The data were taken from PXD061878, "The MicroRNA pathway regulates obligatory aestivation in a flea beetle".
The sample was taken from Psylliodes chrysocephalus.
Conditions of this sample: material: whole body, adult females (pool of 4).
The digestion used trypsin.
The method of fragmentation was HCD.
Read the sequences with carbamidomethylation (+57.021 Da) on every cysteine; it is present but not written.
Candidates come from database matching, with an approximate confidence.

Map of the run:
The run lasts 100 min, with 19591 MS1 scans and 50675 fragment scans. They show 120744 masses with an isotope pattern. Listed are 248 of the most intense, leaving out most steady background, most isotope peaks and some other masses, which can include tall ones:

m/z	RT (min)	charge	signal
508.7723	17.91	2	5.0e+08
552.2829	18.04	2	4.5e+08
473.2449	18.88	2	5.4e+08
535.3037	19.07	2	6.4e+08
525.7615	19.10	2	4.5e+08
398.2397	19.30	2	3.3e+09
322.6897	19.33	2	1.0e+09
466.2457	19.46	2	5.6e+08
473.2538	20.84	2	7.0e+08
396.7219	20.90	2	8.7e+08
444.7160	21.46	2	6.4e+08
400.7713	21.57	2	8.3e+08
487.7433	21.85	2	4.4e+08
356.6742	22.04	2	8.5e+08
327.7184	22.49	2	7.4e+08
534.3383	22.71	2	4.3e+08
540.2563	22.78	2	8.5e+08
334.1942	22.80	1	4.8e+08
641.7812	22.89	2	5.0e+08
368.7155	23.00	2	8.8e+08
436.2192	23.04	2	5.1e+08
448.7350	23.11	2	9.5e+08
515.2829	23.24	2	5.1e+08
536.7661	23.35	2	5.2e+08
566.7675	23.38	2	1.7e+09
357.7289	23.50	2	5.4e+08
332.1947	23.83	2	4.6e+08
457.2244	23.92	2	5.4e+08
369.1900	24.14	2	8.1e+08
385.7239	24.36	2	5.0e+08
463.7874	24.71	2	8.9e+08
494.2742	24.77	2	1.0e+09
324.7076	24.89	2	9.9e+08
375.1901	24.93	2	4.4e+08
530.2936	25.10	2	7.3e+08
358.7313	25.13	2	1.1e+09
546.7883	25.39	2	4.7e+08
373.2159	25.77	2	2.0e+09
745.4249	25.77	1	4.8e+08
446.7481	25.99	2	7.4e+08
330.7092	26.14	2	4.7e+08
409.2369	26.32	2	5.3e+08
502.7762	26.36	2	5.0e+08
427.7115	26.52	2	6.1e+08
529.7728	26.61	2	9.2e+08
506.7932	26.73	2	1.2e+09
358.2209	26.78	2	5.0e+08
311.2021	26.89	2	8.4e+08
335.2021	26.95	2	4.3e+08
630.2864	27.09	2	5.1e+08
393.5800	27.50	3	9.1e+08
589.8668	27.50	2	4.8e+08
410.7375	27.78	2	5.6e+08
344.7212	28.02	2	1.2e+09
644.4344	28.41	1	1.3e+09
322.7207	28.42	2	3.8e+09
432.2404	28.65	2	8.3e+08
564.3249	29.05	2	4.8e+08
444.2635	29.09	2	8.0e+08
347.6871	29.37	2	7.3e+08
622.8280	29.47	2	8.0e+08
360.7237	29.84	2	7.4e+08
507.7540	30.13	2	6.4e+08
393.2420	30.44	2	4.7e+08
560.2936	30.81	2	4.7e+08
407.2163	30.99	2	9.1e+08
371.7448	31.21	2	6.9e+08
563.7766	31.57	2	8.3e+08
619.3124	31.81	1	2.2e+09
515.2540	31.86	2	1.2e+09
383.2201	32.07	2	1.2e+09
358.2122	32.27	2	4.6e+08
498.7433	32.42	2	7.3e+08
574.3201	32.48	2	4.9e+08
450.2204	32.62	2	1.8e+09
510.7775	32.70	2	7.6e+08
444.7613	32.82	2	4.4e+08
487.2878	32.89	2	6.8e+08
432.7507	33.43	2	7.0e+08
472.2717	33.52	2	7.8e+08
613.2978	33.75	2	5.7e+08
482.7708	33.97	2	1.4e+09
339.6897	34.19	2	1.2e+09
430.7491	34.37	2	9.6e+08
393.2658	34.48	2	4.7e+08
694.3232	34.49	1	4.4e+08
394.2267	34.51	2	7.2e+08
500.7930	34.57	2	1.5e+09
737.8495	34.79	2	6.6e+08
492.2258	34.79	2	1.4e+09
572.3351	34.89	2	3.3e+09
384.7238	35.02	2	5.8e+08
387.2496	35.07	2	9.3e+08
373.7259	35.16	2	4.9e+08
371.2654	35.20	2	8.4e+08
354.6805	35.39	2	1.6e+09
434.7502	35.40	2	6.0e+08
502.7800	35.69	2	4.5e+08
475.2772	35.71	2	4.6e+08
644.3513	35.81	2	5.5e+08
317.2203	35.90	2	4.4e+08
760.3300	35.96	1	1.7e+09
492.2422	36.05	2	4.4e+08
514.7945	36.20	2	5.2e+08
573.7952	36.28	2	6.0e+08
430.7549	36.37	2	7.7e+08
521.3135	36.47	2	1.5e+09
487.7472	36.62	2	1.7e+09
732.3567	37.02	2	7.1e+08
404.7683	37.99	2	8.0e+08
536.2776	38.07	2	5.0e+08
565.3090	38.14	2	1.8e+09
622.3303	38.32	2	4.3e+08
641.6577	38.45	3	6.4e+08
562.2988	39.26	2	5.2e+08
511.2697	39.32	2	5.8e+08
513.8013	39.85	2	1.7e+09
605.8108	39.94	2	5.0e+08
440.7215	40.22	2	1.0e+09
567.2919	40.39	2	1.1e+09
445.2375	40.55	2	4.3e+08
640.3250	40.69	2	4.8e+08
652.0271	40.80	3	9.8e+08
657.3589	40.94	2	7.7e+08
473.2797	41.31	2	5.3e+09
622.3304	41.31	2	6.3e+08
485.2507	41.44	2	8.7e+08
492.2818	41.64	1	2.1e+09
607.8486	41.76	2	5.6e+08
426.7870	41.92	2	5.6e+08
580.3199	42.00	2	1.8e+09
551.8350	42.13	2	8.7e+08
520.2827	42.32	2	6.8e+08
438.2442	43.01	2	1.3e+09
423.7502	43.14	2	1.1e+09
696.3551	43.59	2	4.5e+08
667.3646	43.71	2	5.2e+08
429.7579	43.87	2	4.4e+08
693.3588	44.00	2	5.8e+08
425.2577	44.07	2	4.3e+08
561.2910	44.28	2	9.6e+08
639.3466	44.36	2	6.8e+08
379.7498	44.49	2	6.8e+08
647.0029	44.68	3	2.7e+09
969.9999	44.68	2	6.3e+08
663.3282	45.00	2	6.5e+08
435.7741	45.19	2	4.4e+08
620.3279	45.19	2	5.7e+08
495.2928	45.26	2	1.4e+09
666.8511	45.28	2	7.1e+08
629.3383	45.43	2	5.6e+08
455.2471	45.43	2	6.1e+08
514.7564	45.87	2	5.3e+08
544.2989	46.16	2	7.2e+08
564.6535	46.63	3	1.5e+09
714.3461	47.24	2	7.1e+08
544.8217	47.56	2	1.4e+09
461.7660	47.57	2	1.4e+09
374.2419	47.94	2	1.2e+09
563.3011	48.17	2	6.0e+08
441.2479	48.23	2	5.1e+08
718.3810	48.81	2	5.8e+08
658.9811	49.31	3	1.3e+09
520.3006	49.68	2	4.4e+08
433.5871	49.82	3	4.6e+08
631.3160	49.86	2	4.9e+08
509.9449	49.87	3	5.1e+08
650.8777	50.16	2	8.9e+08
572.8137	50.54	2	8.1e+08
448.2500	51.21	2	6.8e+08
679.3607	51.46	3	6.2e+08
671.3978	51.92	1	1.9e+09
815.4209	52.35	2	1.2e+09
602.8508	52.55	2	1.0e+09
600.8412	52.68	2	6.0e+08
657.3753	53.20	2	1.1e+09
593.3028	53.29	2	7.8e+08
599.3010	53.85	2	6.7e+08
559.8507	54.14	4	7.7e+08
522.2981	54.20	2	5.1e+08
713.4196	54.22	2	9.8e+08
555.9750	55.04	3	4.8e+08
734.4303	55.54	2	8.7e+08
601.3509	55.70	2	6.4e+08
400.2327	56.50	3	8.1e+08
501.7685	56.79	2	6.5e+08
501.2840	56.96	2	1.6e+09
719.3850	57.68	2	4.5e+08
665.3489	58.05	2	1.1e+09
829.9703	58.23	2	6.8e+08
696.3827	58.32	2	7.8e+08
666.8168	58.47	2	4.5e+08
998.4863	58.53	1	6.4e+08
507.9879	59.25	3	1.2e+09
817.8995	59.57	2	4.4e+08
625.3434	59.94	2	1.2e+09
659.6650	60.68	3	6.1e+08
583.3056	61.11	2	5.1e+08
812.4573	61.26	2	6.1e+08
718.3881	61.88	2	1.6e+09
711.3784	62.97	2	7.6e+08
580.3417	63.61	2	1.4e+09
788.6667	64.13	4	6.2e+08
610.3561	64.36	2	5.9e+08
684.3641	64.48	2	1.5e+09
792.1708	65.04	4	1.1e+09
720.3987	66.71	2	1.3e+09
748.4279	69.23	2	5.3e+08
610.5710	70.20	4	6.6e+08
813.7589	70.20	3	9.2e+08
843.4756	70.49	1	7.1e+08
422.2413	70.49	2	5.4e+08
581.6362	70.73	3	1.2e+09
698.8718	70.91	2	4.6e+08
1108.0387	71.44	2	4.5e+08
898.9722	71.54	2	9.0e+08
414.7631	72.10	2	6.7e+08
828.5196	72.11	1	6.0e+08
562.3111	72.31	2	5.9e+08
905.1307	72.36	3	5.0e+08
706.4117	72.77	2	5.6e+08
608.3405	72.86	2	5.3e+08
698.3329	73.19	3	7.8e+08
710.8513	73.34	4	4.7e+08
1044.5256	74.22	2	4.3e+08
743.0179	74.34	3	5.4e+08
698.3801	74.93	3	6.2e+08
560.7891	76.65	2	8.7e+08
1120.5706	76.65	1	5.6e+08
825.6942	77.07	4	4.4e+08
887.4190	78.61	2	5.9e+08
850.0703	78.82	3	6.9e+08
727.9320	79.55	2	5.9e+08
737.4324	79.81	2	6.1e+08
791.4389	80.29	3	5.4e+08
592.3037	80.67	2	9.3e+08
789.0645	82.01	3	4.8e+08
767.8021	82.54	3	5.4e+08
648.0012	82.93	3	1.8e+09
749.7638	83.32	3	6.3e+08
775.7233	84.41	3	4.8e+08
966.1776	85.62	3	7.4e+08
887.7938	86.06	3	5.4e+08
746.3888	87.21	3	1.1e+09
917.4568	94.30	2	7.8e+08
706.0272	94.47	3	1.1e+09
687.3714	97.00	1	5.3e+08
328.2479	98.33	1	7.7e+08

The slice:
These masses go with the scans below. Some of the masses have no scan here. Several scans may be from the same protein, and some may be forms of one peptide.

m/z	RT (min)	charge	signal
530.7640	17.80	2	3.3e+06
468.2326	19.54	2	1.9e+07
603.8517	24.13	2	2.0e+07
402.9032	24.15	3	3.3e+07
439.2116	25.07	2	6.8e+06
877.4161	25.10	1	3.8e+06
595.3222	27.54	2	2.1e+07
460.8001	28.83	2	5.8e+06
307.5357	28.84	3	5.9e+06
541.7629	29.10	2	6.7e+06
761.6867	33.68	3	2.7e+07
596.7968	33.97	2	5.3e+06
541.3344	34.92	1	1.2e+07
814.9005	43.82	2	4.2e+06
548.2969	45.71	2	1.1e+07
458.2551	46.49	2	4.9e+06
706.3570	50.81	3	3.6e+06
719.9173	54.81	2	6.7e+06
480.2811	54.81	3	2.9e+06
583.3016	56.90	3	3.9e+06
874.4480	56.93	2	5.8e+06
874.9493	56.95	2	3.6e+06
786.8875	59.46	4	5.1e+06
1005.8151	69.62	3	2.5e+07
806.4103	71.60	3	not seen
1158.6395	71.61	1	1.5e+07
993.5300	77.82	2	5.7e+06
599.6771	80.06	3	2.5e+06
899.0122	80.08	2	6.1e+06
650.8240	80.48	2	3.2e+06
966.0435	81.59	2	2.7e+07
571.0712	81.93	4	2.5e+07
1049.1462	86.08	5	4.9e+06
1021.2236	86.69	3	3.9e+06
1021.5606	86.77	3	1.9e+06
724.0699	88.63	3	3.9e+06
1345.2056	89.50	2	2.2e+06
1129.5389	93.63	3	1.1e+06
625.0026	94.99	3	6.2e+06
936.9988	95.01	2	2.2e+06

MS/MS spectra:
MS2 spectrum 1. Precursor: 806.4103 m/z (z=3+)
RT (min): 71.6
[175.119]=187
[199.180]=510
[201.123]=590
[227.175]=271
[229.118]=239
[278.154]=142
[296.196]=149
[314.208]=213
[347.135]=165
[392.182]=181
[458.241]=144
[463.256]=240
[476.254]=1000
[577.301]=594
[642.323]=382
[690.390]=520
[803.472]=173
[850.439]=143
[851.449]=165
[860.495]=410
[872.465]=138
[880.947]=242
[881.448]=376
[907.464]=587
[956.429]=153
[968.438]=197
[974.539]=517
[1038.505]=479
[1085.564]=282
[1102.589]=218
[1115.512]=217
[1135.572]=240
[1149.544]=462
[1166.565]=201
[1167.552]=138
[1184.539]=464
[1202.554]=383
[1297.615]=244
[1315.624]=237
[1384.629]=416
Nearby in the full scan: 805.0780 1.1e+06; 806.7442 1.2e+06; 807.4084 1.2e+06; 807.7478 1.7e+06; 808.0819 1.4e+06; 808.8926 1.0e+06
Interpreted peaks: 278.154 [y2] | 476.254 [y4] | 577.301 [y5] | 690.390 [y6] | 803.472 [y7] | 860.495 [y8] | 974.539 [y9] | 1102.589 [y10] | 229.118 [b2] | 392.182 [b3] | 642.323 [b5] | 968.438 [b8] | 1115.512 [b9] | 1202.554 [b10] | 1315.624 [b11] | 458.241 [y4-H2O] | 1085.564 [y10-NH3] | 1184.539 [b10-H2O] | 1297.615 [b11-H2O] | 201.123 [a2] | 199.180 [int(LL-CO)] | 227.175 [int(LL)]
Candidates, best first:
  DIYLHPDNFSIQNGLLTPTMK | firm

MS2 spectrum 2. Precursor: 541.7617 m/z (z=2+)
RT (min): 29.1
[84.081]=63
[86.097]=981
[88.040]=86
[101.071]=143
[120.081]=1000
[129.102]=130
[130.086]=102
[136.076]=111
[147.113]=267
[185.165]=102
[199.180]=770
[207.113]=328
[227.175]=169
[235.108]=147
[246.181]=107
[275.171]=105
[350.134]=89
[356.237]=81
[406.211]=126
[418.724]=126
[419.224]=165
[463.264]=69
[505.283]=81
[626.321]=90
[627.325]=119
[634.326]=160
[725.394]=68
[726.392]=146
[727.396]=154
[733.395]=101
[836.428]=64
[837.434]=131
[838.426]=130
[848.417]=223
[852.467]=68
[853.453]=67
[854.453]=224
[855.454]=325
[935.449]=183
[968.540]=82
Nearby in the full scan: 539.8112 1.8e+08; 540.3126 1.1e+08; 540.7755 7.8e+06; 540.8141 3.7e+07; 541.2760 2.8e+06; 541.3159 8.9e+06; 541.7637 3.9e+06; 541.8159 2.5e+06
Interpreted peaks: 147.113 [y1] | 275.171 [y3] | 406.211 [y4] | 505.283 [y5] | 634.326 [y6] | 733.395 [y7] | 848.417 [y8] | 935.449 [y9] | 235.108 [b2] | 350.134 [b3] | 129.102 [y1-H2O] | 130.086 [y1-NH3] | 207.113 [a2] | 84.081 [Imm-K-NH3] | 88.040 [Imm-D] | 120.081 [Imm-F]
Candidates, best first:
  FSDVEVMGAK | firm

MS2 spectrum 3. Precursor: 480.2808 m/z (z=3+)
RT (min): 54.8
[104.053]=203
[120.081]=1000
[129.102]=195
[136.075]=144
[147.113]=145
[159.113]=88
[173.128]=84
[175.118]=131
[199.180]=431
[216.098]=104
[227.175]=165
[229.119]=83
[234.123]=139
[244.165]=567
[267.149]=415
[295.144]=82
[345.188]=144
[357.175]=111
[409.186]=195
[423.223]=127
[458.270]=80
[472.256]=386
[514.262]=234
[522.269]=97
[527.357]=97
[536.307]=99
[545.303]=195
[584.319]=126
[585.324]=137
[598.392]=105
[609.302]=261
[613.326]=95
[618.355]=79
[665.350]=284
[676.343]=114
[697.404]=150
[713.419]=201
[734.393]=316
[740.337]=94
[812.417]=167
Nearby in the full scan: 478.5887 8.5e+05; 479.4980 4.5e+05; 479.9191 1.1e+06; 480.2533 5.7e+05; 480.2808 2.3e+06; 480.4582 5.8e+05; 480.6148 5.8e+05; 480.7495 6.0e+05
Interpreted peaks: 147.113 [y1] | 244.165 [y2] | 527.357 [y5] | 598.392 [y6] | 713.419 [y7] | 216.098 [b2] | 514.262 [b5] | 613.326 [b6] | 129.102 [y1-H2O]
Candidates, best first:
  SQVQAVIDAGLLPK | firm

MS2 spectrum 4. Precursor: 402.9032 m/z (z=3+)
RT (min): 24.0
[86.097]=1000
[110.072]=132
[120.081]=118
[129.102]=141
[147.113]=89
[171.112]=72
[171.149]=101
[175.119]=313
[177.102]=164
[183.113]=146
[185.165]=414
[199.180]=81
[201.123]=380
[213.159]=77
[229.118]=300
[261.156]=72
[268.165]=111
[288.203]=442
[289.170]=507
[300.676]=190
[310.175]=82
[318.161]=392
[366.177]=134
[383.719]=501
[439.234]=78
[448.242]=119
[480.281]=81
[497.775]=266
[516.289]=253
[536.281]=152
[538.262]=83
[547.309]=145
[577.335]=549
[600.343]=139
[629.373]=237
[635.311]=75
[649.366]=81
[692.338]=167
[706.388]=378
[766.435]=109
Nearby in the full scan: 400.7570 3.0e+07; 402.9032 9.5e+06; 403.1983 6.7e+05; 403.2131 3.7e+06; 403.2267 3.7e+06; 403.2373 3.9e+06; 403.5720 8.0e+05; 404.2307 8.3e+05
Interpreted peaks: 175.119 [y1] | 516.289 [y4] | 629.373 [y5] | 766.435 [y6] | 383.719 [y6 2+] | 448.242 [y7 2+] | 497.775 [y8 2+] | 547.309 [y9 2+] | 213.159 [b2] | 439.234 [y7-H2O 2+] | 185.165 [a2] | 201.123 [int(VE-CO)] | 229.118 [int(VE)] | 366.177 [int(VEH)] | 86.097 [Imm-L/I] | 110.072 [Imm-H]
Candidates, best first:
  LVVEHIQVNR | firm

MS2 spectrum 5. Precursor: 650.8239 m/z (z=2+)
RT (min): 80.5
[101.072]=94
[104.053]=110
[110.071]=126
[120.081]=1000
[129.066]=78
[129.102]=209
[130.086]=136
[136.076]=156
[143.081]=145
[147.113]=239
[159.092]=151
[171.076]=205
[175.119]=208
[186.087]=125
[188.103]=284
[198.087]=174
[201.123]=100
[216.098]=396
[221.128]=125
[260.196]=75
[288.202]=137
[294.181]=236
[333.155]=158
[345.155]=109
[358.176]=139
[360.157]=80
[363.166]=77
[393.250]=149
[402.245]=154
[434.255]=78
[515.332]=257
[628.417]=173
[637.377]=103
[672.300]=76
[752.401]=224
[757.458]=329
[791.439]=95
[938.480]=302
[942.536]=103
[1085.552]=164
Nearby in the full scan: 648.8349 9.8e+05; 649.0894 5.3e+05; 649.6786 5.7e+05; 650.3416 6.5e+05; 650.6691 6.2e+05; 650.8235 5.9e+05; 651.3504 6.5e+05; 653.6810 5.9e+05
Interpreted peaks: 147.113 [y1] | 294.181 [y2] | 393.250 [y3] | 637.377 [y5] | 752.401 [y6] | 938.480 [y7] | 1085.552 [y8] | 216.098 [b2] | 363.166 [b3] | 129.102 [y1-H2O] | 130.086 [y1-NH3] | 198.087 [b2-H2O] | 345.155 [b3-H2O] | 188.103 [a2] | 360.157 [int(DML)] | 104.053 [Imm-M] | 120.081 [Imm-F] | 159.092 [Imm-W]
Candidates, best first:
  NTFWDMLVFK | firm

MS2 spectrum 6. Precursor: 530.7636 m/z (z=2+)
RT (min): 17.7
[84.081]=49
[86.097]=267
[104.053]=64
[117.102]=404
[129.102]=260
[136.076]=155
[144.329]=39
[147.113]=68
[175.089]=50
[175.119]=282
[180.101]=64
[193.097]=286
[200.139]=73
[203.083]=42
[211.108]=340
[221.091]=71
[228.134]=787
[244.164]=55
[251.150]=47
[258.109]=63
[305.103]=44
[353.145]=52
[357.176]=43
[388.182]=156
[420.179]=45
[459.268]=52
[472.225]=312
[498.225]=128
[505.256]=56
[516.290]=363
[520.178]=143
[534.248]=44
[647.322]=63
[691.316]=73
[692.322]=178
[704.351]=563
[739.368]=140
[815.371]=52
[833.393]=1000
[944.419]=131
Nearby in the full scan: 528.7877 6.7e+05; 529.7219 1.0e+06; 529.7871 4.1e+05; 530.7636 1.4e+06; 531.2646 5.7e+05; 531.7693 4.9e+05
Interpreted peaks: 175.119 [y1] | 459.268 [y4] | 516.290 [y5] | 704.351 [y7] | 833.393 [y8] | 228.134 [b2] | 357.176 [b3] | 944.419 [y9-NH3] | 472.225 [y9-H2O 2+] | 211.108 [b2-NH3] | 200.139 [a2] | 258.109 [int(QE)] | 86.097 [Imm-L/I] | 104.053 [Imm-M]
Candidates, best first:
  VQEGMGGNLR | firm

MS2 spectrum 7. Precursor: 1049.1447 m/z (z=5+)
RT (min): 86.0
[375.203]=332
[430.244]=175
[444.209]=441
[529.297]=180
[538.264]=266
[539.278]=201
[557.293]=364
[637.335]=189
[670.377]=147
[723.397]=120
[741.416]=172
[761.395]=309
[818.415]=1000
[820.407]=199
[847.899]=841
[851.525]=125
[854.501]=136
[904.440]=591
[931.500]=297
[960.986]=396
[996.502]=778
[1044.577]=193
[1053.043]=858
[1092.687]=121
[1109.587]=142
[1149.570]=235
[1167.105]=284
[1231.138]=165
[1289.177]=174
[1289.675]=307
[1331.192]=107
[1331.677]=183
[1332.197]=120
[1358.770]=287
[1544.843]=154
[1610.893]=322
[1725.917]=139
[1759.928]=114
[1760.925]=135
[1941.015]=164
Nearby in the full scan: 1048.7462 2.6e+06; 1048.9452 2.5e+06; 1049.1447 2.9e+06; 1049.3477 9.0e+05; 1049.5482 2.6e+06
Interpreted peaks: none
Candidates, best first: unidentified

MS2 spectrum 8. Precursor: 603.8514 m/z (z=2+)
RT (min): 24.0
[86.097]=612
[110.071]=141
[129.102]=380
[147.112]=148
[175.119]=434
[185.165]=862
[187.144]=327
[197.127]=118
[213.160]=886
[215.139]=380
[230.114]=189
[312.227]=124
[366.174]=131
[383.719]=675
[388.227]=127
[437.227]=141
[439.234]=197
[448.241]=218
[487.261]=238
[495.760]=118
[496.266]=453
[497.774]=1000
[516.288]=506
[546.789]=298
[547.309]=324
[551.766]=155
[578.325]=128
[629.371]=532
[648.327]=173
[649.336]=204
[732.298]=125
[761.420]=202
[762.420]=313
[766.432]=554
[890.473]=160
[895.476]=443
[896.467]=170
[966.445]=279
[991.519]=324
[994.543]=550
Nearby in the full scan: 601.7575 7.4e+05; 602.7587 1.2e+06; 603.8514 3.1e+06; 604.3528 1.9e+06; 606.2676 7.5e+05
Same neutral mass as scan 4, at another charge and at about the same time. Shared peaks include scan 4's y1, y4, y5, y6, y6 2+, y7 2+, y8 2+ and y9 2+.
Interpreted peaks: 175.119 [y1] | 388.227 [y3] | 516.288 [y4] | 629.371 [y5] | 766.432 [y6] | 383.719 [y6 2+] | 895.476 [y7] | 448.241 [y7 2+] | 994.543 [y8] | 497.774 [y8 2+] | 547.309 [y9 2+] | 213.160 [b2] | 312.227 [b3] | 578.325 [b5] | 439.234 [y7-H2O 2+] | 185.165 [a2] | 366.174 [int(VEH)] | 86.097 [Imm-L/I] | 110.071 [Imm-H]
Candidates, best first:
  LVVEHIQVNR | firm

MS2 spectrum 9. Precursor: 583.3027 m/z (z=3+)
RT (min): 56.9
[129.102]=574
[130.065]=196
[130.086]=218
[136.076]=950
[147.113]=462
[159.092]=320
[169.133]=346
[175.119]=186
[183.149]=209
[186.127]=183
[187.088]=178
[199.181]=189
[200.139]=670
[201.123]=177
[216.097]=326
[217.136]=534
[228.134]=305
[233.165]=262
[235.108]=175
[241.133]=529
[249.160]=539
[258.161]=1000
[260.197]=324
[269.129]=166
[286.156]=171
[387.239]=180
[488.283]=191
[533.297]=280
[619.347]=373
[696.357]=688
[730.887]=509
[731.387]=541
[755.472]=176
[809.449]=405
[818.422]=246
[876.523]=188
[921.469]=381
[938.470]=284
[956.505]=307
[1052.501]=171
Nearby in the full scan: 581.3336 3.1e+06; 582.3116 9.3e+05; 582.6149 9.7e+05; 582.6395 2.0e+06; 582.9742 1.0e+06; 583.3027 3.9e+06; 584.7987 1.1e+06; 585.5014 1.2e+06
Interpreted peaks: 147.113 [y1] | 260.197 [y2] | 533.297 [y5] | 696.357 [y6] | 809.449 [y7] | 956.505 [y8] | 216.097 [b2] | 129.102 [y1-H2O] | 130.086 [y1-NH3] | 488.283 [int(QVFI)] | 136.076 [Imm-Y]
Candidates, best first:
  SQYVSQVFIYGESLK | firm

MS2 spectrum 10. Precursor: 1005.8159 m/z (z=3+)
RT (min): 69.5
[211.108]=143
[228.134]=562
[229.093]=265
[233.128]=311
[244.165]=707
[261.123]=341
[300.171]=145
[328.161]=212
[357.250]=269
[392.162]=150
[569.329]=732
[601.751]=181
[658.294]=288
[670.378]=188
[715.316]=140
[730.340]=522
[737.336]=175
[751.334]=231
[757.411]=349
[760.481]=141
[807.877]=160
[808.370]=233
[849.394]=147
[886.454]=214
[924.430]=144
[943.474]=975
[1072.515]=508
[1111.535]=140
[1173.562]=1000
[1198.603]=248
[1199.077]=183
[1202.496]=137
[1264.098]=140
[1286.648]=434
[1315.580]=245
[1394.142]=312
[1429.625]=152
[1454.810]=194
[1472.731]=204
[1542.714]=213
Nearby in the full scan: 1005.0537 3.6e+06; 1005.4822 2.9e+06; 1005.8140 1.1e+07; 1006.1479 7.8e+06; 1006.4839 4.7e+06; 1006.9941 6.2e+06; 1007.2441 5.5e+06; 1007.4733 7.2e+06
Interpreted peaks: 244.165 [y2] | 357.250 [y3] | 569.329 [y5] | 670.378 [y6] | 757.411 [y7] | 886.454 [y8] | 943.474 [y9] | 1072.515 [y10] | 1173.562 [y11] | 1286.648 [y12] | 1472.731 [y13] | 1111.535 [y19 2+] | 1264.098 [y22 2+] | 1394.142 [y24 2+] | 228.134 [b2] | 1429.625 [b12] | 715.316 [b12 2+] | 1542.714 [b13] | 211.108 [b2-NH3] | 233.128 [int(PY-CO)] | 261.123 [int(PY)] | 300.171 [int(LW)] | 392.162 [int(PYM)]
Candidates, best first:
  INPYMSSPCHIELWLTEGESTPDLPK as its M+1 isotope | firm

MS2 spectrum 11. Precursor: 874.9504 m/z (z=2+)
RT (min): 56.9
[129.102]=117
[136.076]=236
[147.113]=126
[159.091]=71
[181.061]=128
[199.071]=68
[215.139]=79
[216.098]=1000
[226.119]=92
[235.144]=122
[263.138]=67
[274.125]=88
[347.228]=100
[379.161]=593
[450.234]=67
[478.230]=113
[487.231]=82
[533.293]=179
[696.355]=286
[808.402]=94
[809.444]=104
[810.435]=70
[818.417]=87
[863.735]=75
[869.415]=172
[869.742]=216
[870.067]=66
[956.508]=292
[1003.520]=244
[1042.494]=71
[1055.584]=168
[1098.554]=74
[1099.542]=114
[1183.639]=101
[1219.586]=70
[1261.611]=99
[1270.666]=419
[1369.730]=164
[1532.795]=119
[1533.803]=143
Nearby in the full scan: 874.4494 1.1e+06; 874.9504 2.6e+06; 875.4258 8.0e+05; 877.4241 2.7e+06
Interpreted peaks: 147.113 [y1] | 347.228 [y3] | 533.293 [y5] | 696.355 [y6] | 809.444 [y7] | 956.508 [y8] | 1055.584 [y9] | 1183.639 [y10] | 1270.666 [y11] | 1369.730 [y12] | 1532.795 [y13] | 216.098 [b2] | 379.161 [b3] | 478.230 [b4] | 129.102 [y1-H2O] | 199.071 [b2-NH3] | 450.234 [a4] | 235.144 [int(YV-CO)] | 263.138 [int(YV)] | 136.076 [Imm-Y] | 1533.803 [y13 isotope]
Candidates, best first:
  SQYVSQVFIYGESLK as its M+1 isotope | firm

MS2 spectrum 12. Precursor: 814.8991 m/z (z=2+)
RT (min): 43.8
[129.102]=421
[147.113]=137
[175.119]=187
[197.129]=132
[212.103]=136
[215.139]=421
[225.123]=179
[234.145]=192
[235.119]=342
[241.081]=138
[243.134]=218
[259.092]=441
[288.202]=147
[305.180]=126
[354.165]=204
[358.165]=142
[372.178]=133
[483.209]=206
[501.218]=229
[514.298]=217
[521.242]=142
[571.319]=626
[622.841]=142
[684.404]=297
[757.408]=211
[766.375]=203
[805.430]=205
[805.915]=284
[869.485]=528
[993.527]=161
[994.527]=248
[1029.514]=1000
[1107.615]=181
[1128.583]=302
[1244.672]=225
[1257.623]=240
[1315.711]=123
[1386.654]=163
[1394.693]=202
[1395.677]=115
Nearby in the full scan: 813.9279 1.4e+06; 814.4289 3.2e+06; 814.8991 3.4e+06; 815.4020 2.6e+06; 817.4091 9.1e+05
Interpreted peaks: 175.119 [y1] | 288.202 [y2] | 514.298 [y4] | 571.319 [y5] | 684.404 [y6] | 869.485 [y8] | 1029.514 [y9] | 1128.583 [y10] | 1257.623 [y11] | 243.134 [b2] | 372.178 [b3] | 501.218 [b4] | 225.123 [b2-H2O] | 354.165 [b3-H2O] | 483.209 [b4-H2O] | 215.139 [a2] | 241.081 [int(EE-H2O)] | 259.092 [int(EE)]
Candidates, best first:
  EIEEVCGQLGPELR | firm

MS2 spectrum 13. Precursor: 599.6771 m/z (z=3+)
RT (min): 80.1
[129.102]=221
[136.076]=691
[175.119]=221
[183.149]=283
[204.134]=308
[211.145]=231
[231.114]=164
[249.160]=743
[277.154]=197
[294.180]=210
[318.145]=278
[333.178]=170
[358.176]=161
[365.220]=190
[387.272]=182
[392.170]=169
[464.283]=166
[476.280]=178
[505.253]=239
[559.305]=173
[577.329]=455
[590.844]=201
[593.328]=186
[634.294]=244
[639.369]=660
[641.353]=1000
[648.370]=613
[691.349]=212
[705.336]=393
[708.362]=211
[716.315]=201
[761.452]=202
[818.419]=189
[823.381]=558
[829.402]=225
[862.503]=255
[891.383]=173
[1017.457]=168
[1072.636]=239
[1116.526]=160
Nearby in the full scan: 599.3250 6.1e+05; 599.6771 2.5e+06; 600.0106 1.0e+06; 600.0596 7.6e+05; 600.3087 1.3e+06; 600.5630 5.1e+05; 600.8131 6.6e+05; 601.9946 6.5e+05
Interpreted peaks: 175.119 [y1] | 476.280 [y4] | 577.329 [y5] | 648.370 [y6] | 761.452 [y7] | 862.503 [y8] | 1072.636 [y10] | 277.154 [b2] | 249.160 [a2] | 136.076 [Imm-Y]
Candidates, best first:
  YISTFLPLTLATTSLR | firm

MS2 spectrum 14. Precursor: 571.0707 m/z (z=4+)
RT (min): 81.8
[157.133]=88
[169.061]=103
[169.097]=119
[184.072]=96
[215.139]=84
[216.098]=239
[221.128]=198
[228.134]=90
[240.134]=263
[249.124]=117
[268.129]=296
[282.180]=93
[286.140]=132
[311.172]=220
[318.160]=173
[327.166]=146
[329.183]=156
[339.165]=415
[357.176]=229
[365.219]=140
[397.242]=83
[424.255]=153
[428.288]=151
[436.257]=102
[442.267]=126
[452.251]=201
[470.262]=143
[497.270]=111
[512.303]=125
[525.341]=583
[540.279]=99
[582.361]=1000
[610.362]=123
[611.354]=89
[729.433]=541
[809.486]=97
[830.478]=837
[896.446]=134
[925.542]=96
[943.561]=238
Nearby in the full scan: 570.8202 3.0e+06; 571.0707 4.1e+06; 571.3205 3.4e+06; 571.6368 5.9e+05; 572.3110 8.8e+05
Interpreted peaks: none
Candidates, best first: none found

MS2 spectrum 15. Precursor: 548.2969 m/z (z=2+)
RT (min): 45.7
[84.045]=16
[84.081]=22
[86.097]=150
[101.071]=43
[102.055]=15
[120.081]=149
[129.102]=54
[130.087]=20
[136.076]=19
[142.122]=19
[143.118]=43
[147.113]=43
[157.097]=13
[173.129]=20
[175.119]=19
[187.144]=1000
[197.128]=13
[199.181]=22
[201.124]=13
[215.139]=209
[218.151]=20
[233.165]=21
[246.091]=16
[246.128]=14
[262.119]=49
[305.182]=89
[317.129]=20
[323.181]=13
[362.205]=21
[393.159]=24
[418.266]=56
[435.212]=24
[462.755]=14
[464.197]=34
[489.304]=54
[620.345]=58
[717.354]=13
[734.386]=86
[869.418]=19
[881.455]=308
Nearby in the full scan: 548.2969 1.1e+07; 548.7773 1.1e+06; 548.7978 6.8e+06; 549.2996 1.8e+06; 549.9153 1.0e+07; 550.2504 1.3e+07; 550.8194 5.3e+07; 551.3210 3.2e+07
Interpreted peaks: 147.113 [y1] | 218.151 [y2] | 305.182 [y3] | 418.266 [y4] | 489.304 [y5] | 620.345 [y6] | 734.386 [y7] | 881.455 [y8] | 215.139 [b2] | 362.205 [b3] | 129.102 [y1-H2O] | 130.087 [y1-NH3] | 201.124 [y2-NH3] | 717.354 [y7-NH3] | 197.128 [b2-H2O] | 187.144 [a2] | 246.091 [int(NM)] | 262.119 [int(FN)] | 317.129 [int(NMA)] | 393.159 [int(FNM)] | 464.197 [int(FNMA)] | 84.081 [Imm-K-NH3] | 86.097 [Imm-L/I] | 120.081 [Imm-F]
Candidates, best first:
  TIFNMALSAK | firm

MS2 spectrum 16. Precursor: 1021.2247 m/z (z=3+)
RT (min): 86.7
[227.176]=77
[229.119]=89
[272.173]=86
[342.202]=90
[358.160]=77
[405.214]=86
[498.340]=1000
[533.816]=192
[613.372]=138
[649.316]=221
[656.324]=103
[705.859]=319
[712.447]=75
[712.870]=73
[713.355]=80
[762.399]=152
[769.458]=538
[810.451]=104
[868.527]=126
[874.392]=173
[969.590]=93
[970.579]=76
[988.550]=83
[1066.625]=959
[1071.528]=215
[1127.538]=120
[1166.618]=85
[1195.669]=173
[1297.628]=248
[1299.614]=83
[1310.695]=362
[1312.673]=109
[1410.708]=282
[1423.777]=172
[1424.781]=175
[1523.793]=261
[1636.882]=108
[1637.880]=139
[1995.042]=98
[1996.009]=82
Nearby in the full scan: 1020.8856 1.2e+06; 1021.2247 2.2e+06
Interpreted peaks: 498.340 [y4] | 613.372 [y5] | 769.458 [y7] | 868.527 [y8] | 1066.625 [y10] | 533.816 [y10 2+] | 1195.669 [y11] | 1310.695 [y12] | 1423.777 [y13] | 405.214 [b4] | 1071.528 [b10] | 1297.628 [b12] | 649.316 [b12 2+] | 1410.708 [b13] | 705.859 [b13 2+] | 1523.793 [b14] | 762.399 [b14 2+] | 1636.882 [b15] | 227.176 [int(LL)] | 229.119 [int(LD)] | 342.202 [int(ILD)] | 358.160 [int(LDE)] | 1424.781 [y13 isotope] | 1637.880 [b15 isotope]
Candidates, best first:
  VSFAVALMHDPELLILDEPTVGVDPLLR as its M+2 isotope | firm

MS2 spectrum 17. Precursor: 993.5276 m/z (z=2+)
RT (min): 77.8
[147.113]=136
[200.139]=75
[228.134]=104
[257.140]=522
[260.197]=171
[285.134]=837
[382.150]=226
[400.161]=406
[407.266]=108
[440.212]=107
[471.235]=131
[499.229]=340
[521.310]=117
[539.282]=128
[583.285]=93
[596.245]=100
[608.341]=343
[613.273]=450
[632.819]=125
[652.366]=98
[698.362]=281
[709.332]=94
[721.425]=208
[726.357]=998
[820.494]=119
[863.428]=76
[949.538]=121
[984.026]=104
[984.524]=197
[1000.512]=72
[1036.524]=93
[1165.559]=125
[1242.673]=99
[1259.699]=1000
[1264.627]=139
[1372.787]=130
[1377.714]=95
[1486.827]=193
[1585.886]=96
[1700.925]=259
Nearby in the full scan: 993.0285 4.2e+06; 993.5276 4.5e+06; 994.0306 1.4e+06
Interpreted peaks: 147.113 [y1] | 260.197 [y2] | 407.266 [y3] | 521.310 [y4] | 608.341 [y5] | 721.425 [y6] | 820.494 [y7] | 949.538 [y8] | 1259.699 [y11] | 1372.787 [y12] | 1486.827 [y13] | 1585.886 [y14] | 1700.925 [y15] | 285.134 [b2] | 400.161 [b3] | 499.229 [b4] | 613.273 [b5] | 726.357 [b6] | 1036.524 [b9] | 1165.559 [b10] | 583.285 [b10 2+] | 1264.627 [b11] | 632.819 [b11 2+] | 1377.714 [b12] | 863.428 [b15 2+] | 1242.673 [y11-NH3] | 382.150 [b3-H2O] | 596.245 [b5-NH3] | 709.332 [b6-NH3] | 257.140 [a2] | 471.235 [a4] | 698.362 [a6] | 984.026 [parent-H2O 2+] | 984.524 [parent-NH3 2+] | 200.139 [int(NL-CO)] | 228.134 [int(NL)] | 440.212 [int(PNVE)] | 539.282 [int(PNVEV)] | 652.366 [int(PNVEVI)]
Candidates, best first:
  HFDVNLPNVEVISNFLK as its M+1 isotope | firm

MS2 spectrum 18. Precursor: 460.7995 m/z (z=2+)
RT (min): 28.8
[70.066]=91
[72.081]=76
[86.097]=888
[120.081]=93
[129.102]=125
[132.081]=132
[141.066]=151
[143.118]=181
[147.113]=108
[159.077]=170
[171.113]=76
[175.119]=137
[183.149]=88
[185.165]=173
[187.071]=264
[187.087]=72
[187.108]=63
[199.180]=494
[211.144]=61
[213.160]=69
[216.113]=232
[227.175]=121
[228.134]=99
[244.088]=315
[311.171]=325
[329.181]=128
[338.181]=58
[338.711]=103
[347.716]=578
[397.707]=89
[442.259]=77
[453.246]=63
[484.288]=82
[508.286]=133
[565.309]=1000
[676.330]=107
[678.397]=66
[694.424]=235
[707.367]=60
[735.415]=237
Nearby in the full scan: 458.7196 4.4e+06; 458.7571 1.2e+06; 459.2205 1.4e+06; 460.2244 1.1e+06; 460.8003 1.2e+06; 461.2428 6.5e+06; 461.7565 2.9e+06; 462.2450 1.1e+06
Interpreted peaks: 147.113 [y1] | 484.288 [y4] | 694.424 [y6] | 347.716 [y6 2+] | 227.175 [b2] | 129.102 [y1-H2O] | 338.711 [y6-H2O 2+] | 199.180 [a2] | 70.066 [Imm-P] | 86.097 [Imm-L/I]
Candidates, best first:
  LIPLLSHK | good
Another precursor seems to contribute: ADGLGGLYR (2+), giving 175.119 [y1] | 187.071 [b2] | 338.181 [y2] | 508.286 [y4] | 565.309 [y5] | 678.397 [y6] | 735.415 [y7]

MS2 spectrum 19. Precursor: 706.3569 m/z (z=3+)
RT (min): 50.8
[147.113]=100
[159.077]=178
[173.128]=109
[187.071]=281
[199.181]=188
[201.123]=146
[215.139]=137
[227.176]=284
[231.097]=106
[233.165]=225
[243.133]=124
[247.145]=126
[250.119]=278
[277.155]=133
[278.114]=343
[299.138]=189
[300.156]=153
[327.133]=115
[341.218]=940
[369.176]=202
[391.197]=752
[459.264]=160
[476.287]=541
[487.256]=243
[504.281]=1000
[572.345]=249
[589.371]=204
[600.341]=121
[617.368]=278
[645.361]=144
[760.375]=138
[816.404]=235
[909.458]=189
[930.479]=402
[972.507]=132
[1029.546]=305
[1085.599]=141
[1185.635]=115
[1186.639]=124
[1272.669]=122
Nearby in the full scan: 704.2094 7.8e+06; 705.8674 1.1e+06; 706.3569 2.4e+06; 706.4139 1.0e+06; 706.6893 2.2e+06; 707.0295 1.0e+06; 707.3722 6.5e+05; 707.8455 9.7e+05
Interpreted peaks: 147.113 [y1] | 760.375 [y6] | 930.479 [y8] | 1029.546 [y9] | 1185.635 [y11] | 1272.669 [y12] | 816.404 [y15 2+] | 909.458 [y17 2+] | 187.071 [b2] | 300.156 [b3] | 369.176 [b4-H2O] | 159.077 [a2] | 1186.639 [y11 isotope]
Candidates, best first:
  DAISVTEESGVVGLNFHQSK | good

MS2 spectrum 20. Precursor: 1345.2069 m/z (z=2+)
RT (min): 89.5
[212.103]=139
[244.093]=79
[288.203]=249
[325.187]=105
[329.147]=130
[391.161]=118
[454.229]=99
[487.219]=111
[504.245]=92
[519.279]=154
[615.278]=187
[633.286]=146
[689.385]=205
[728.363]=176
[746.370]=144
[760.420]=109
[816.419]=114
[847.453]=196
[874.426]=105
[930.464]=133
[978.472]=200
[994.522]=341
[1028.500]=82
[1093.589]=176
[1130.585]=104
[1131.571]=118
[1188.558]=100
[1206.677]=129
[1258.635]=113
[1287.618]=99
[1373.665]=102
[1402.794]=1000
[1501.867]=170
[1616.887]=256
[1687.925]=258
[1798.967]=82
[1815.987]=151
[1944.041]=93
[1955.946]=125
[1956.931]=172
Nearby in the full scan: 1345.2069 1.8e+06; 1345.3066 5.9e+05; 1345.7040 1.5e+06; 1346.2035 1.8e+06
Interpreted peaks: 519.279 [y5] | 689.385 [y7] | 760.420 [y8] | 847.453 [y9] | 994.522 [y10] | 1093.589 [y11] | 1206.677 [y12] | 1402.794 [y14] | 1501.867 [y15] | 1616.887 [y16] | 1687.925 [y17] | 1815.987 [y18] | 1944.041 [y19] | 633.286 [b5] | 746.370 [b6] | 874.426 [b7] | 1188.558 [b10] | 1287.618 [b11] | 1798.967 [y18-NH3] | 487.219 [b4-H2O] | 615.278 [b5-H2O] | 728.363 [b6-H2O] | 244.093 [int(DQ)] | 391.161 [int(FDQ)] | 504.245 [int(LFDQ)]
Candidates, best first:
  ELFDQLQQADVPVLVFSAGLGDTVK | firm

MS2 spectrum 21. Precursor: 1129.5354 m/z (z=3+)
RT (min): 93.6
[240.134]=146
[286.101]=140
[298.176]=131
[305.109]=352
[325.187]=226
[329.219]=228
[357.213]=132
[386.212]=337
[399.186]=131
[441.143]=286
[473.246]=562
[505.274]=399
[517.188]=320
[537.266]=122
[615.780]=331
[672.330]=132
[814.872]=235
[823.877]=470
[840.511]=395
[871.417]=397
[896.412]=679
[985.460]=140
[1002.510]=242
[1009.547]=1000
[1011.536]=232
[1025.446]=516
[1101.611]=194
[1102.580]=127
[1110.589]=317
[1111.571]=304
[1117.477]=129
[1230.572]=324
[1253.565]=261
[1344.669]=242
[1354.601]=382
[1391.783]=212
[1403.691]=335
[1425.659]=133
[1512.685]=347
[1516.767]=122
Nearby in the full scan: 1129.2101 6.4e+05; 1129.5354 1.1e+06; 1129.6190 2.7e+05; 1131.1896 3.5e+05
Interpreted peaks: 537.266 [y5] | 896.412 [y9] | 1025.446 [y10] | 1253.565 [y12] | 1354.601 [y13] | 1425.659 [y14] | 1512.685 [y15] | 517.188 [b6] | 1117.477 [b11] | 1230.572 [b12]
Candidates, best first:
  TN[+0.9840]GGADPFELNLLSDTLLSATDIEGNTSTGMTK as its M+2 isotope | good

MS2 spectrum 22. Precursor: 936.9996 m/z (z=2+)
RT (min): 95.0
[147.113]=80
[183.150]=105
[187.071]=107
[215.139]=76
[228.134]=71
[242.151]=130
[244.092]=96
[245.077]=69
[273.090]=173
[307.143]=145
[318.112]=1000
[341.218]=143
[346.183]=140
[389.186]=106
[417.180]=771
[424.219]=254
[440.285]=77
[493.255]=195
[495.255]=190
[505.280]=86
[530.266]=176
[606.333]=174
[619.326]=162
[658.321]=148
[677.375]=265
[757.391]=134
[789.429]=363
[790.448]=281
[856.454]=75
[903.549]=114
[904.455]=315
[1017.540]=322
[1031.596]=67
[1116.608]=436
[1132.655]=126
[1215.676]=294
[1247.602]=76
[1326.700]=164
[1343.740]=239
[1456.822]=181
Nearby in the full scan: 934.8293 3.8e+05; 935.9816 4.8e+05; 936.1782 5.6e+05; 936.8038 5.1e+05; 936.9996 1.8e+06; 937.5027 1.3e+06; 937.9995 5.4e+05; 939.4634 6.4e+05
Interpreted peaks: 147.113 [y1] | 505.280 [y4] | 619.326 [y5] | 789.429 [y7] | 904.455 [y8] | 1017.540 [y9] | 1116.608 [y10] | 1215.676 [y11] | 1343.740 [y12] | 1456.822 [y13] | 187.071 [b2] | 318.112 [b3] | 417.180 [b4] | 530.266 [b5] | 658.321 [b6] | 757.391 [b7] | 856.454 [b8] | 1326.700 [y12-NH3] | 389.186 [a4] | 228.134 [int(QV)] | 242.151 [int(IQ)] | 341.218 [int(VIQ)] | 440.285 [int(VIQV)]
Candidates, best first:
  DAMVIQVVLDGINNMLK | firm

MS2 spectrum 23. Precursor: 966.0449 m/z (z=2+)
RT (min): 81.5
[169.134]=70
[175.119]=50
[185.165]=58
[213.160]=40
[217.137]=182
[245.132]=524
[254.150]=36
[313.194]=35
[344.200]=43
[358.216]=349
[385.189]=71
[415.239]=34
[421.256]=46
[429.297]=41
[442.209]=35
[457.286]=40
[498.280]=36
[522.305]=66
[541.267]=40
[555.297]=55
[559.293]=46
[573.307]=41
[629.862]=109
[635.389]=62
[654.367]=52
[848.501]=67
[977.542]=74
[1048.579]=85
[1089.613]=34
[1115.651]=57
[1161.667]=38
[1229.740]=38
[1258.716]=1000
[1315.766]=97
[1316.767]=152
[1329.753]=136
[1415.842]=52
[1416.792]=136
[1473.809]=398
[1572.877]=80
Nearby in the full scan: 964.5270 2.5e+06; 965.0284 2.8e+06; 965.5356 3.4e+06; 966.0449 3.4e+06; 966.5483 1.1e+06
Interpreted peaks: 175.119 [y1] | 421.256 [y3] | 522.305 [y4] | 635.389 [y5] | 848.501 [y7] | 977.542 [y8] | 1048.579 [y9] | 1161.667 [y10] | 1258.716 [y11] | 629.862 [y11 2+] | 1329.753 [y12] | 1416.792 [y13] | 1473.809 [y14] | 1572.877 [y15] | 245.132 [b2] | 358.216 [b3] | 457.286 [b4] | 654.367 [b7-H2O] | 217.137 [a2] | 185.165 [int(LV-CO)] | 213.160 [int(LV)] | 344.200 [int(MLV)]
Candidates, best first:
  LMLVGSAPLAENVLTFVR as its M+1 isotope | firm

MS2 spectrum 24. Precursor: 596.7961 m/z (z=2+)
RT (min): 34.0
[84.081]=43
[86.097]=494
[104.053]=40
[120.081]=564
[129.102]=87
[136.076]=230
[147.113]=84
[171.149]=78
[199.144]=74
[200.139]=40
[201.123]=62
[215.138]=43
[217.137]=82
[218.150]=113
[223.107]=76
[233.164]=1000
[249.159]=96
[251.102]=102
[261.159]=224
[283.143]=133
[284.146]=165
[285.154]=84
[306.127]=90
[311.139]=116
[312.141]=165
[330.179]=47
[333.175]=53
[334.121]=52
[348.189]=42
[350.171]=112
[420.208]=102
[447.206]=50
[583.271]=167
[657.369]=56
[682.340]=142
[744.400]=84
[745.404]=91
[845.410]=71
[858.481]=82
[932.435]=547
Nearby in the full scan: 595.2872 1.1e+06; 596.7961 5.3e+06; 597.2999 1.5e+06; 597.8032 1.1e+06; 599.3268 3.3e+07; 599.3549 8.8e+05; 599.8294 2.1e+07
Interpreted peaks: 147.113 [y1] | 218.150 [y2] | 333.175 [y3] | 420.208 [y4] | 583.271 [y5] | 682.340 [y6] | 845.410 [y7] | 932.435 [y8] | 261.159 [b2] | 348.189 [b3] | 129.102 [y1-H2O] | 200.139 [y2-H2O] | 201.123 [y2-NH3] | 330.179 [b3-H2O] | 233.164 [a2] | 223.107 [int(SY-CO)] | 251.102 [int(SY)] | 350.171 [int(SYV)] | 84.081 [Imm-K-NH3] | 86.097 [Imm-L/I] | 120.081 [Imm-F] | 136.076 [Imm-Y]
Candidates, best first:
  FISYVYSDAK | firm

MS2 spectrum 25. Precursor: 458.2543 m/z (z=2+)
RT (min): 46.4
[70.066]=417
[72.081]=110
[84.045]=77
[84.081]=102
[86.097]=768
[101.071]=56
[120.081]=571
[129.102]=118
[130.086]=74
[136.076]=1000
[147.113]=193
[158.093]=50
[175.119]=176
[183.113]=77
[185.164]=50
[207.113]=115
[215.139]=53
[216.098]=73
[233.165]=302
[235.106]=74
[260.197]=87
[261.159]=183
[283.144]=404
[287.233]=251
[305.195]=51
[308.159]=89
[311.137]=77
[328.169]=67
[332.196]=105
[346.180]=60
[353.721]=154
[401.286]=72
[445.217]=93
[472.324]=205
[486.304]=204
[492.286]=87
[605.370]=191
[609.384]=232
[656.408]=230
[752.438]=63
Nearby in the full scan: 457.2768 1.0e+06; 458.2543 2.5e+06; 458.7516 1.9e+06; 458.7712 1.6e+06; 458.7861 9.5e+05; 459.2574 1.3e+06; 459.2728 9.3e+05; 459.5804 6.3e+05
Interpreted peaks: 147.113 [y1] | 260.197 [y2] | 492.286 [y4] | 605.370 [y5] | 752.438 [y6] | 311.137 [b2] | 129.102 [y1-H2O] | 130.086 [y1-NH3] | 283.144 [a2] | 215.139 [int(LT)] | 233.165 [int(FL-CO)] | 261.159 [int(FL)] | 328.169 [int(LTM-H2O)] | 346.180 [int(LTM)] | 84.081 [Imm-K-NH3] | 86.097 [Imm-L/I] | 120.081 [Imm-F] | 136.076 [Imm-Y]
Candidates, best first:
  YFLTMIK | firm

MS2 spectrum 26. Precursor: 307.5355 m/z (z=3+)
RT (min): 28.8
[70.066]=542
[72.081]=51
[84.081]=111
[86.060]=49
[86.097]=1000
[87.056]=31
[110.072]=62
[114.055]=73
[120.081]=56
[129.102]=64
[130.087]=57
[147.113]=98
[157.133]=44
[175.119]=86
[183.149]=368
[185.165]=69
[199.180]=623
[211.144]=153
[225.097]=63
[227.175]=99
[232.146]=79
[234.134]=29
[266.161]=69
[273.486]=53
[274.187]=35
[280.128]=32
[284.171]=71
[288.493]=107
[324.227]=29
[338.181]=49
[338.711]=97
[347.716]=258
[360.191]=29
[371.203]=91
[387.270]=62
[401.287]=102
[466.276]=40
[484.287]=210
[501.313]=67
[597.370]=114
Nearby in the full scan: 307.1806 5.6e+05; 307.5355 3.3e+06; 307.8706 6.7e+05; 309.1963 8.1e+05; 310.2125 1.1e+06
Same neutral mass as scan 18, in a different charge state and at about the same time. Shared peaks include that scan's b2, y1, y4 and y6 2+.
Interpreted peaks: 147.113 [y1] | 284.171 [y2] | 371.203 [y3] | 484.287 [y4] | 597.370 [y5] | 347.716 [y6 2+] | 232.146 [y6 3+] | 227.175 [b2] | 324.227 [b3] | 129.102 [y1-H2O] | 130.087 [y1-NH3] | 266.161 [y2-H2O] | 466.276 [y4-H2O] | 234.134 [y4-NH3 2+] | 338.711 [y6-H2O 2+] | 199.180 [a2] | 183.149 [int(IP-CO)] | 211.144 [int(IP)] | 225.097 [int(SH)] | 338.181 [int(LSH)] | 70.066 [Imm-P] | 84.081 [Imm-K-NH3] | 86.097 [Imm-L/I] | 110.072 [Imm-H]
Candidates, best first:
  LIPLLSHK | firm

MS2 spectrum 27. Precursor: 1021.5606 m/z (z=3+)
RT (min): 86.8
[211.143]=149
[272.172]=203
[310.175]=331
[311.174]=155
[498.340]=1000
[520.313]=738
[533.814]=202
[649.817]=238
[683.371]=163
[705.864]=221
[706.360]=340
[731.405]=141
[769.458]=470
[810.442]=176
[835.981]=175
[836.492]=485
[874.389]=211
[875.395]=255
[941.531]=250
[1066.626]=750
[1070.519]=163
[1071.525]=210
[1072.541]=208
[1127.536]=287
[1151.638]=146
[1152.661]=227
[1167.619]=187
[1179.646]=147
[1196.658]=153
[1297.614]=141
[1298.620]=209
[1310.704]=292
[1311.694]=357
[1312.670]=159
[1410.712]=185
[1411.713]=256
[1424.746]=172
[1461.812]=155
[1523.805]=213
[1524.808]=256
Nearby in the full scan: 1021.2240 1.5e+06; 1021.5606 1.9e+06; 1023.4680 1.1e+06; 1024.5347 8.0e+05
Interpreted peaks: 498.340 [y4] | 769.458 [y7] | 1066.626 [y10] | 533.814 [y10 2+] | 1310.704 [y12] | 1071.525 [b10] | 1297.614 [b12] | 1410.712 [b13] | 705.864 [b13 2+] | 1523.805 [b14] | 706.360 [b13 2+ isotope] | 1298.620 [b12 isotope] | 1411.713 [b13 isotope] | 1524.808 [b14 isotope]
Candidates, best first:
  VSFAVALMHDPELLILDEPTVGVDPLLR as its M+3 isotope | good

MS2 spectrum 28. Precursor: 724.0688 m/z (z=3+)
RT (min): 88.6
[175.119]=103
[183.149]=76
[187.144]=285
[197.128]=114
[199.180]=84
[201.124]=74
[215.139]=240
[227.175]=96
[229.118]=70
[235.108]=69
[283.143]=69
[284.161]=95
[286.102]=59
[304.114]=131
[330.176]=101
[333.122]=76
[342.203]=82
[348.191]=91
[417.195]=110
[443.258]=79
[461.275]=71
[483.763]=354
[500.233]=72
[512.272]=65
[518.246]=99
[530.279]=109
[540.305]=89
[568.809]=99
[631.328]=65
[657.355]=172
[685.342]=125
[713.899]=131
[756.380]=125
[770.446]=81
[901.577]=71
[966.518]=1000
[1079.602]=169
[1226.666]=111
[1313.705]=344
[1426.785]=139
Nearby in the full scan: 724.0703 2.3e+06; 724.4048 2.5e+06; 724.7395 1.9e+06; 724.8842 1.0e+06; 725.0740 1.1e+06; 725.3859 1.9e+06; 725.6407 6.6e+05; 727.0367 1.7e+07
Interpreted peaks: 175.119 [y1] | 685.342 [y5] | 756.380 [y6] | 966.518 [y8] | 483.763 [y8 2+] | 1079.602 [y9] | 540.305 [y9 2+] | 1226.666 [y10] | 1313.705 [y11] | 657.355 [y11 2+] | 1426.785 [y12] | 713.899 [y12 2+] | 770.446 [y13 2+] | 215.139 [b2] | 518.246 [b5] | 631.328 [b6] | 530.279 [y4-H2O] | 197.128 [b2-H2O] | 284.161 [b3-H2O] | 500.233 [b5-H2O] | 187.144 [a2] | 199.180 [int(IL-CO)] | 201.124 [int(IS)] | 227.175 [int(IL)] | 229.118 [int(DI)] | 235.108 [int(SF)] | 286.102 [int(STD-H2O)] | 304.114 [int(STD)] | 342.203 [int(DIL)] | 348.191 [int(ISF)] | 417.195 [int(STDI)] | 461.275 [int(LISF)]
Candidates, best first:
  LTSTDILISFLPLAHMLER | firm

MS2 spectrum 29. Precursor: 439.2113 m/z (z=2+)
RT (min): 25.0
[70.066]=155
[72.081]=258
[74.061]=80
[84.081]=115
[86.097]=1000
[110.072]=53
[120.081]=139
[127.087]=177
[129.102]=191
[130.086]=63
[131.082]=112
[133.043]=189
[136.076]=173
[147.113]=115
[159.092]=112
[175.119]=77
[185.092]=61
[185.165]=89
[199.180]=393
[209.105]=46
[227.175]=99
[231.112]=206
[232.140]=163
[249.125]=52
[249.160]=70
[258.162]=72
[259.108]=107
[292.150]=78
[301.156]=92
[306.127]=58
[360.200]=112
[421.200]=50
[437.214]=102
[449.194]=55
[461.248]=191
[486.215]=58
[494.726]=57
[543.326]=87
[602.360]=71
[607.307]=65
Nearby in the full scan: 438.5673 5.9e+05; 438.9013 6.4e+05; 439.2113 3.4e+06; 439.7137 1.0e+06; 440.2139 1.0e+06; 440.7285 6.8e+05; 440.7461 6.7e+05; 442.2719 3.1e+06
Interpreted peaks: 175.119 [y1] | 232.140 [y2] | 360.200 [y3] | 461.248 [y4] | 259.108 [b2] | 301.156 [y6-H2O 2+] | 231.112 [a2] | 74.061 [Imm-T] | 120.081 [Imm-F]
Candidates, best first:
  [-17.0265]-QFGTTQGR | firm

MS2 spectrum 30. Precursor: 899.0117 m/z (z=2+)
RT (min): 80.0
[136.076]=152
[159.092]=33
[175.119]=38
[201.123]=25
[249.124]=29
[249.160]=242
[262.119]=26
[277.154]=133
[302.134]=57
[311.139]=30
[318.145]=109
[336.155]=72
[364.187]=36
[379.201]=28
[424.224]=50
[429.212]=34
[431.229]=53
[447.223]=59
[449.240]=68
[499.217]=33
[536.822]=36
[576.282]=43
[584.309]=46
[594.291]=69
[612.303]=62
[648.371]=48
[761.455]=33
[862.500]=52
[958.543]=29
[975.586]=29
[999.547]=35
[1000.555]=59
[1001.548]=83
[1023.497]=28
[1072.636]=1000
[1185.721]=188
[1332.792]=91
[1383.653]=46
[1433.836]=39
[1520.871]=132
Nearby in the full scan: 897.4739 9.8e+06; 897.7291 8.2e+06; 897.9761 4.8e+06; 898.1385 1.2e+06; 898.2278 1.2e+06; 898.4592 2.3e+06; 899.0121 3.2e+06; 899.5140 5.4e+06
Same neutral mass as scan 13, in a different charge state and at about the same time. The peaks in common include that scan's b2, y1, y6, y7, y8 and y10.
Interpreted peaks: 175.119 [y1] | 648.371 [y6] | 761.455 [y7] | 862.500 [y8] | 975.586 [y9] | 1072.636 [y10] | 536.822 [y10 2+] | 1185.721 [y11] | 1332.792 [y12] | 1433.836 [y13] | 1520.871 [y14] | 277.154 [b2] | 364.187 [b3] | 612.303 [b5] | 447.223 [b4-H2O] | 594.291 [b5-H2O] | 249.160 [a2] | 584.309 [a5] | 201.123 [int(IS)] | 249.124 [int(TF)] | 318.145 [int(STF-H2O)] | 336.155 [int(STF)] | 449.240 [int(ISTF)] | 136.076 [Imm-Y]
Candidates, best first:
  YISTFLPLTLATTSLR | firm

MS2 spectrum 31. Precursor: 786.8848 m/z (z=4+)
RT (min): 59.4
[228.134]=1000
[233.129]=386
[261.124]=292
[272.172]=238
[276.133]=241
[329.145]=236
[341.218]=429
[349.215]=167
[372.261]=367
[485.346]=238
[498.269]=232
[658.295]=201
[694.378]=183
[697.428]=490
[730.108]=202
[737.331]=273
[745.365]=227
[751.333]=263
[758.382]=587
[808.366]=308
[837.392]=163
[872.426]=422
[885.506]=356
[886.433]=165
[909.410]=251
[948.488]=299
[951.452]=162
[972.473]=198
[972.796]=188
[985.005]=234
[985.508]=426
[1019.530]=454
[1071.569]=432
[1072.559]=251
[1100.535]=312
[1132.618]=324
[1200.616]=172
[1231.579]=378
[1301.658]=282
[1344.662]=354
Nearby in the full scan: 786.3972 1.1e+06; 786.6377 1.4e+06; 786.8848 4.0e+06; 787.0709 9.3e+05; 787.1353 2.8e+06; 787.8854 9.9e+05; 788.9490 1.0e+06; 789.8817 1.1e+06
Interpreted peaks: 372.261 [y3] | 485.346 [y4] | 697.428 [y6] | 349.215 [y6 2+] | 885.506 [y8] | 1071.569 [y10] | 1200.616 [y11] | 1301.658 [y12] | 972.473 [y25 3+] | 228.134 [b2]
Candidates, best first:
  INPYMSSPCHIELWLTEGESTPDLPKK as its M+2 isotope | fair
  IN[+0.9840]PYMSSPCHIELWLTEGESTPDLPKK as its M+1 isotope | speculative
Deamidation and a 13C precursor both add about 1 Da.

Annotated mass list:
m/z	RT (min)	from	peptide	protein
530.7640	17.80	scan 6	VQEGMGGNLR	Long-chain-fatty-acid--CoA ligase (A0A9P0D4G9)
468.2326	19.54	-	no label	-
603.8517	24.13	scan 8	LVVEHIQVNR	Large ribosomal subunit protein uL22 (A0A9P0G846)
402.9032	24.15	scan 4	LVVEHIQVNR	Large ribosomal subunit protein uL22 (A0A9P0G846)
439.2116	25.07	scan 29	[-17.0265]-QFGTTQGR	Large ribosomal subunit protein uL22 (A0A9P0G846)
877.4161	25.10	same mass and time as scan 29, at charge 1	[-17.0265]-QFGTTQGR	Large ribosomal subunit protein uL22 (A0A9P0G846)
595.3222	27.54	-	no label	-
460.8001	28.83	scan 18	LIPLLSHK	Importin subunit alpha (A0A9P0GFE4)
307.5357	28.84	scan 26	LIPLLSHK	Importin subunit alpha (A0A9P0GFE4)
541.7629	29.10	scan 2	FSDVEVMGAK	Long-chain-fatty-acid--CoA ligase (A0A9P0D4G9)
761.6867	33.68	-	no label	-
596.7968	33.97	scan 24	FISYVYSDAK	Long-chain-fatty-acid--CoA ligase (A0A9P0D4G9)
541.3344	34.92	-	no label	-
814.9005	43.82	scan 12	EIEEVCGQLGPELR	5'-nucleotidase (A0A9P0CVD0)
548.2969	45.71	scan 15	TIFNMALSAK	Long-chain-fatty-acid--CoA ligase (A0A9P0D4G9)
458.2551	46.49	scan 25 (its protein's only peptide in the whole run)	YFLTMIK	Immunoglobulin-binding protein 1 (A0A9P0CRM7) (rests on one peptide)
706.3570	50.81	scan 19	DAISVTEESGVVGLNFHQSK	Uncharacterized protein (A0A9P0G875)
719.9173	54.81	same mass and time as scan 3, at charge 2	SQVQAVIDAGLLPK	Importin subunit alpha (A0A9P0GFE4)
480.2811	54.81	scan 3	SQVQAVIDAGLLPK	Importin subunit alpha (A0A9P0GFE4)
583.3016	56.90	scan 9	SQYVSQVFIYGESLK	Long-chain-fatty-acid--CoA ligase (A0A9P0D4G9)
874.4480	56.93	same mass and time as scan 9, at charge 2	SQYVSQVFIYGESLK	Long-chain-fatty-acid--CoA ligase (A0A9P0D4G9)
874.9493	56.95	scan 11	SQYVSQVFIYGESLK as its M+1 isotope	Long-chain-fatty-acid--CoA ligase (A0A9P0D4G9)
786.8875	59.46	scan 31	INPYMSSPCHIELWLTEGESTPDLPKK as its M+2 isotope (uncertain)	Large ribosomal subunit protein uL22 (A0A9P0G846)
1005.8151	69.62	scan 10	INPYMSSPCHIELWLTEGESTPDLPK as its M+1 isotope	Large ribosomal subunit protein uL22 (A0A9P0G846)
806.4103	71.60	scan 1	DIYLHPDNFSIQNGLLTPTMK	Long-chain-fatty-acid--CoA ligase (A0A9P0D4G9)
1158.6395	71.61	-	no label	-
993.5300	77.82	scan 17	HFDVNLPNVEVISNFLK as its M+1 isotope	5'-nucleotidase (A0A9P0CVD0)
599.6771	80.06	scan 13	YISTFLPLTLATTSLR	Uncharacterized protein (A0A9P0G875)
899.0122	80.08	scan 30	YISTFLPLTLATTSLR	Uncharacterized protein (A0A9P0G875)
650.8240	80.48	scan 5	NTFWDMLVFK	Long-chain-fatty-acid--CoA ligase (A0A9P0D4G9)
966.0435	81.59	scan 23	LMLVGSAPLAENVLTFVR as its M+1 isotope	Long-chain-fatty-acid--CoA ligase (A0A9P0D4G9)
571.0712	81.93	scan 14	no label	-
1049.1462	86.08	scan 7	no label	-
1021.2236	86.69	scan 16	VSFAVALMHDPELLILDEPTVGVDPLLR as its M+2 isotope	Uncharacterized protein (A0A9P0G875)
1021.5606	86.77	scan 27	VSFAVALMHDPELLILDEPTVGVDPLLR as its M+3 isotope	Uncharacterized protein (A0A9P0G875)
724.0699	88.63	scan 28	LTSTDILISFLPLAHMLER	Long-chain-fatty-acid--CoA ligase (A0A9P0D4G9)
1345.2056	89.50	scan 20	ELFDQLQQADVPVLVFSAGLGDTVK	5'-nucleotidase (A0A9P0CVD0)
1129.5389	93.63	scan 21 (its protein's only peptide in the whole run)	TN[+0.9840]GGADPFELNLLSDTLLSATDIEGNTSTGMTK as its M+2 isotope	ENTH domain-containing protein (A0A9P0GJ75) (rests on one peptide)
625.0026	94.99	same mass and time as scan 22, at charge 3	DAMVIQVVLDGINNMLK	Importin subunit alpha (A0A9P0GFE4)
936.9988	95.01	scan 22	DAMVIQVVLDGINNMLK	Importin subunit alpha (A0A9P0GFE4)

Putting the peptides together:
- Scans 1, 2, 5, 6, 9, 11, 15, 23, 24 and 28: 9 peptides of Long-chain-fatty-acid--CoA ligase (PSYICH_LOCUS9766, A0A9P0D4G9). These scans cover residues 48-57, 212-221, 273-291, 352-361, 373-382, 384-411, 544-558 and 619-639 of its 661 residues.
- Scans 3, 18, 22 and 26: 3 peptides of Importin subunit alpha (PSYICH_LOCUS13684, A0A9P0GFE4). These scans cover residues 286-293, 356-369 and 421-437 of its 516 residues.
- Scans 4, 8, 10, 29 and 31: 4 peptides of Large ribosomal subunit protein uL22 (PSYICH_LOCUS4508, A0A9P0G846). These scans cover residues 75-82, 112-121 and 136-162 of its 184 residues.
- Scans 12, 17 and 20: 3 peptides of 5'-nucleotidase (PSYICH_LOCUS6425, A0A9P0CVD0). These scans cover residues 154-167, 172-196 and 201-217 of its 332 residues.
- Scans 13, 16, 19, 27 and 30: 3 peptides of Uncharacterized protein (PSYICH_LOCUS2187, A0A9P0G875). These scans cover residues 210-237, 334-353 and 739-754 of its 795 residues.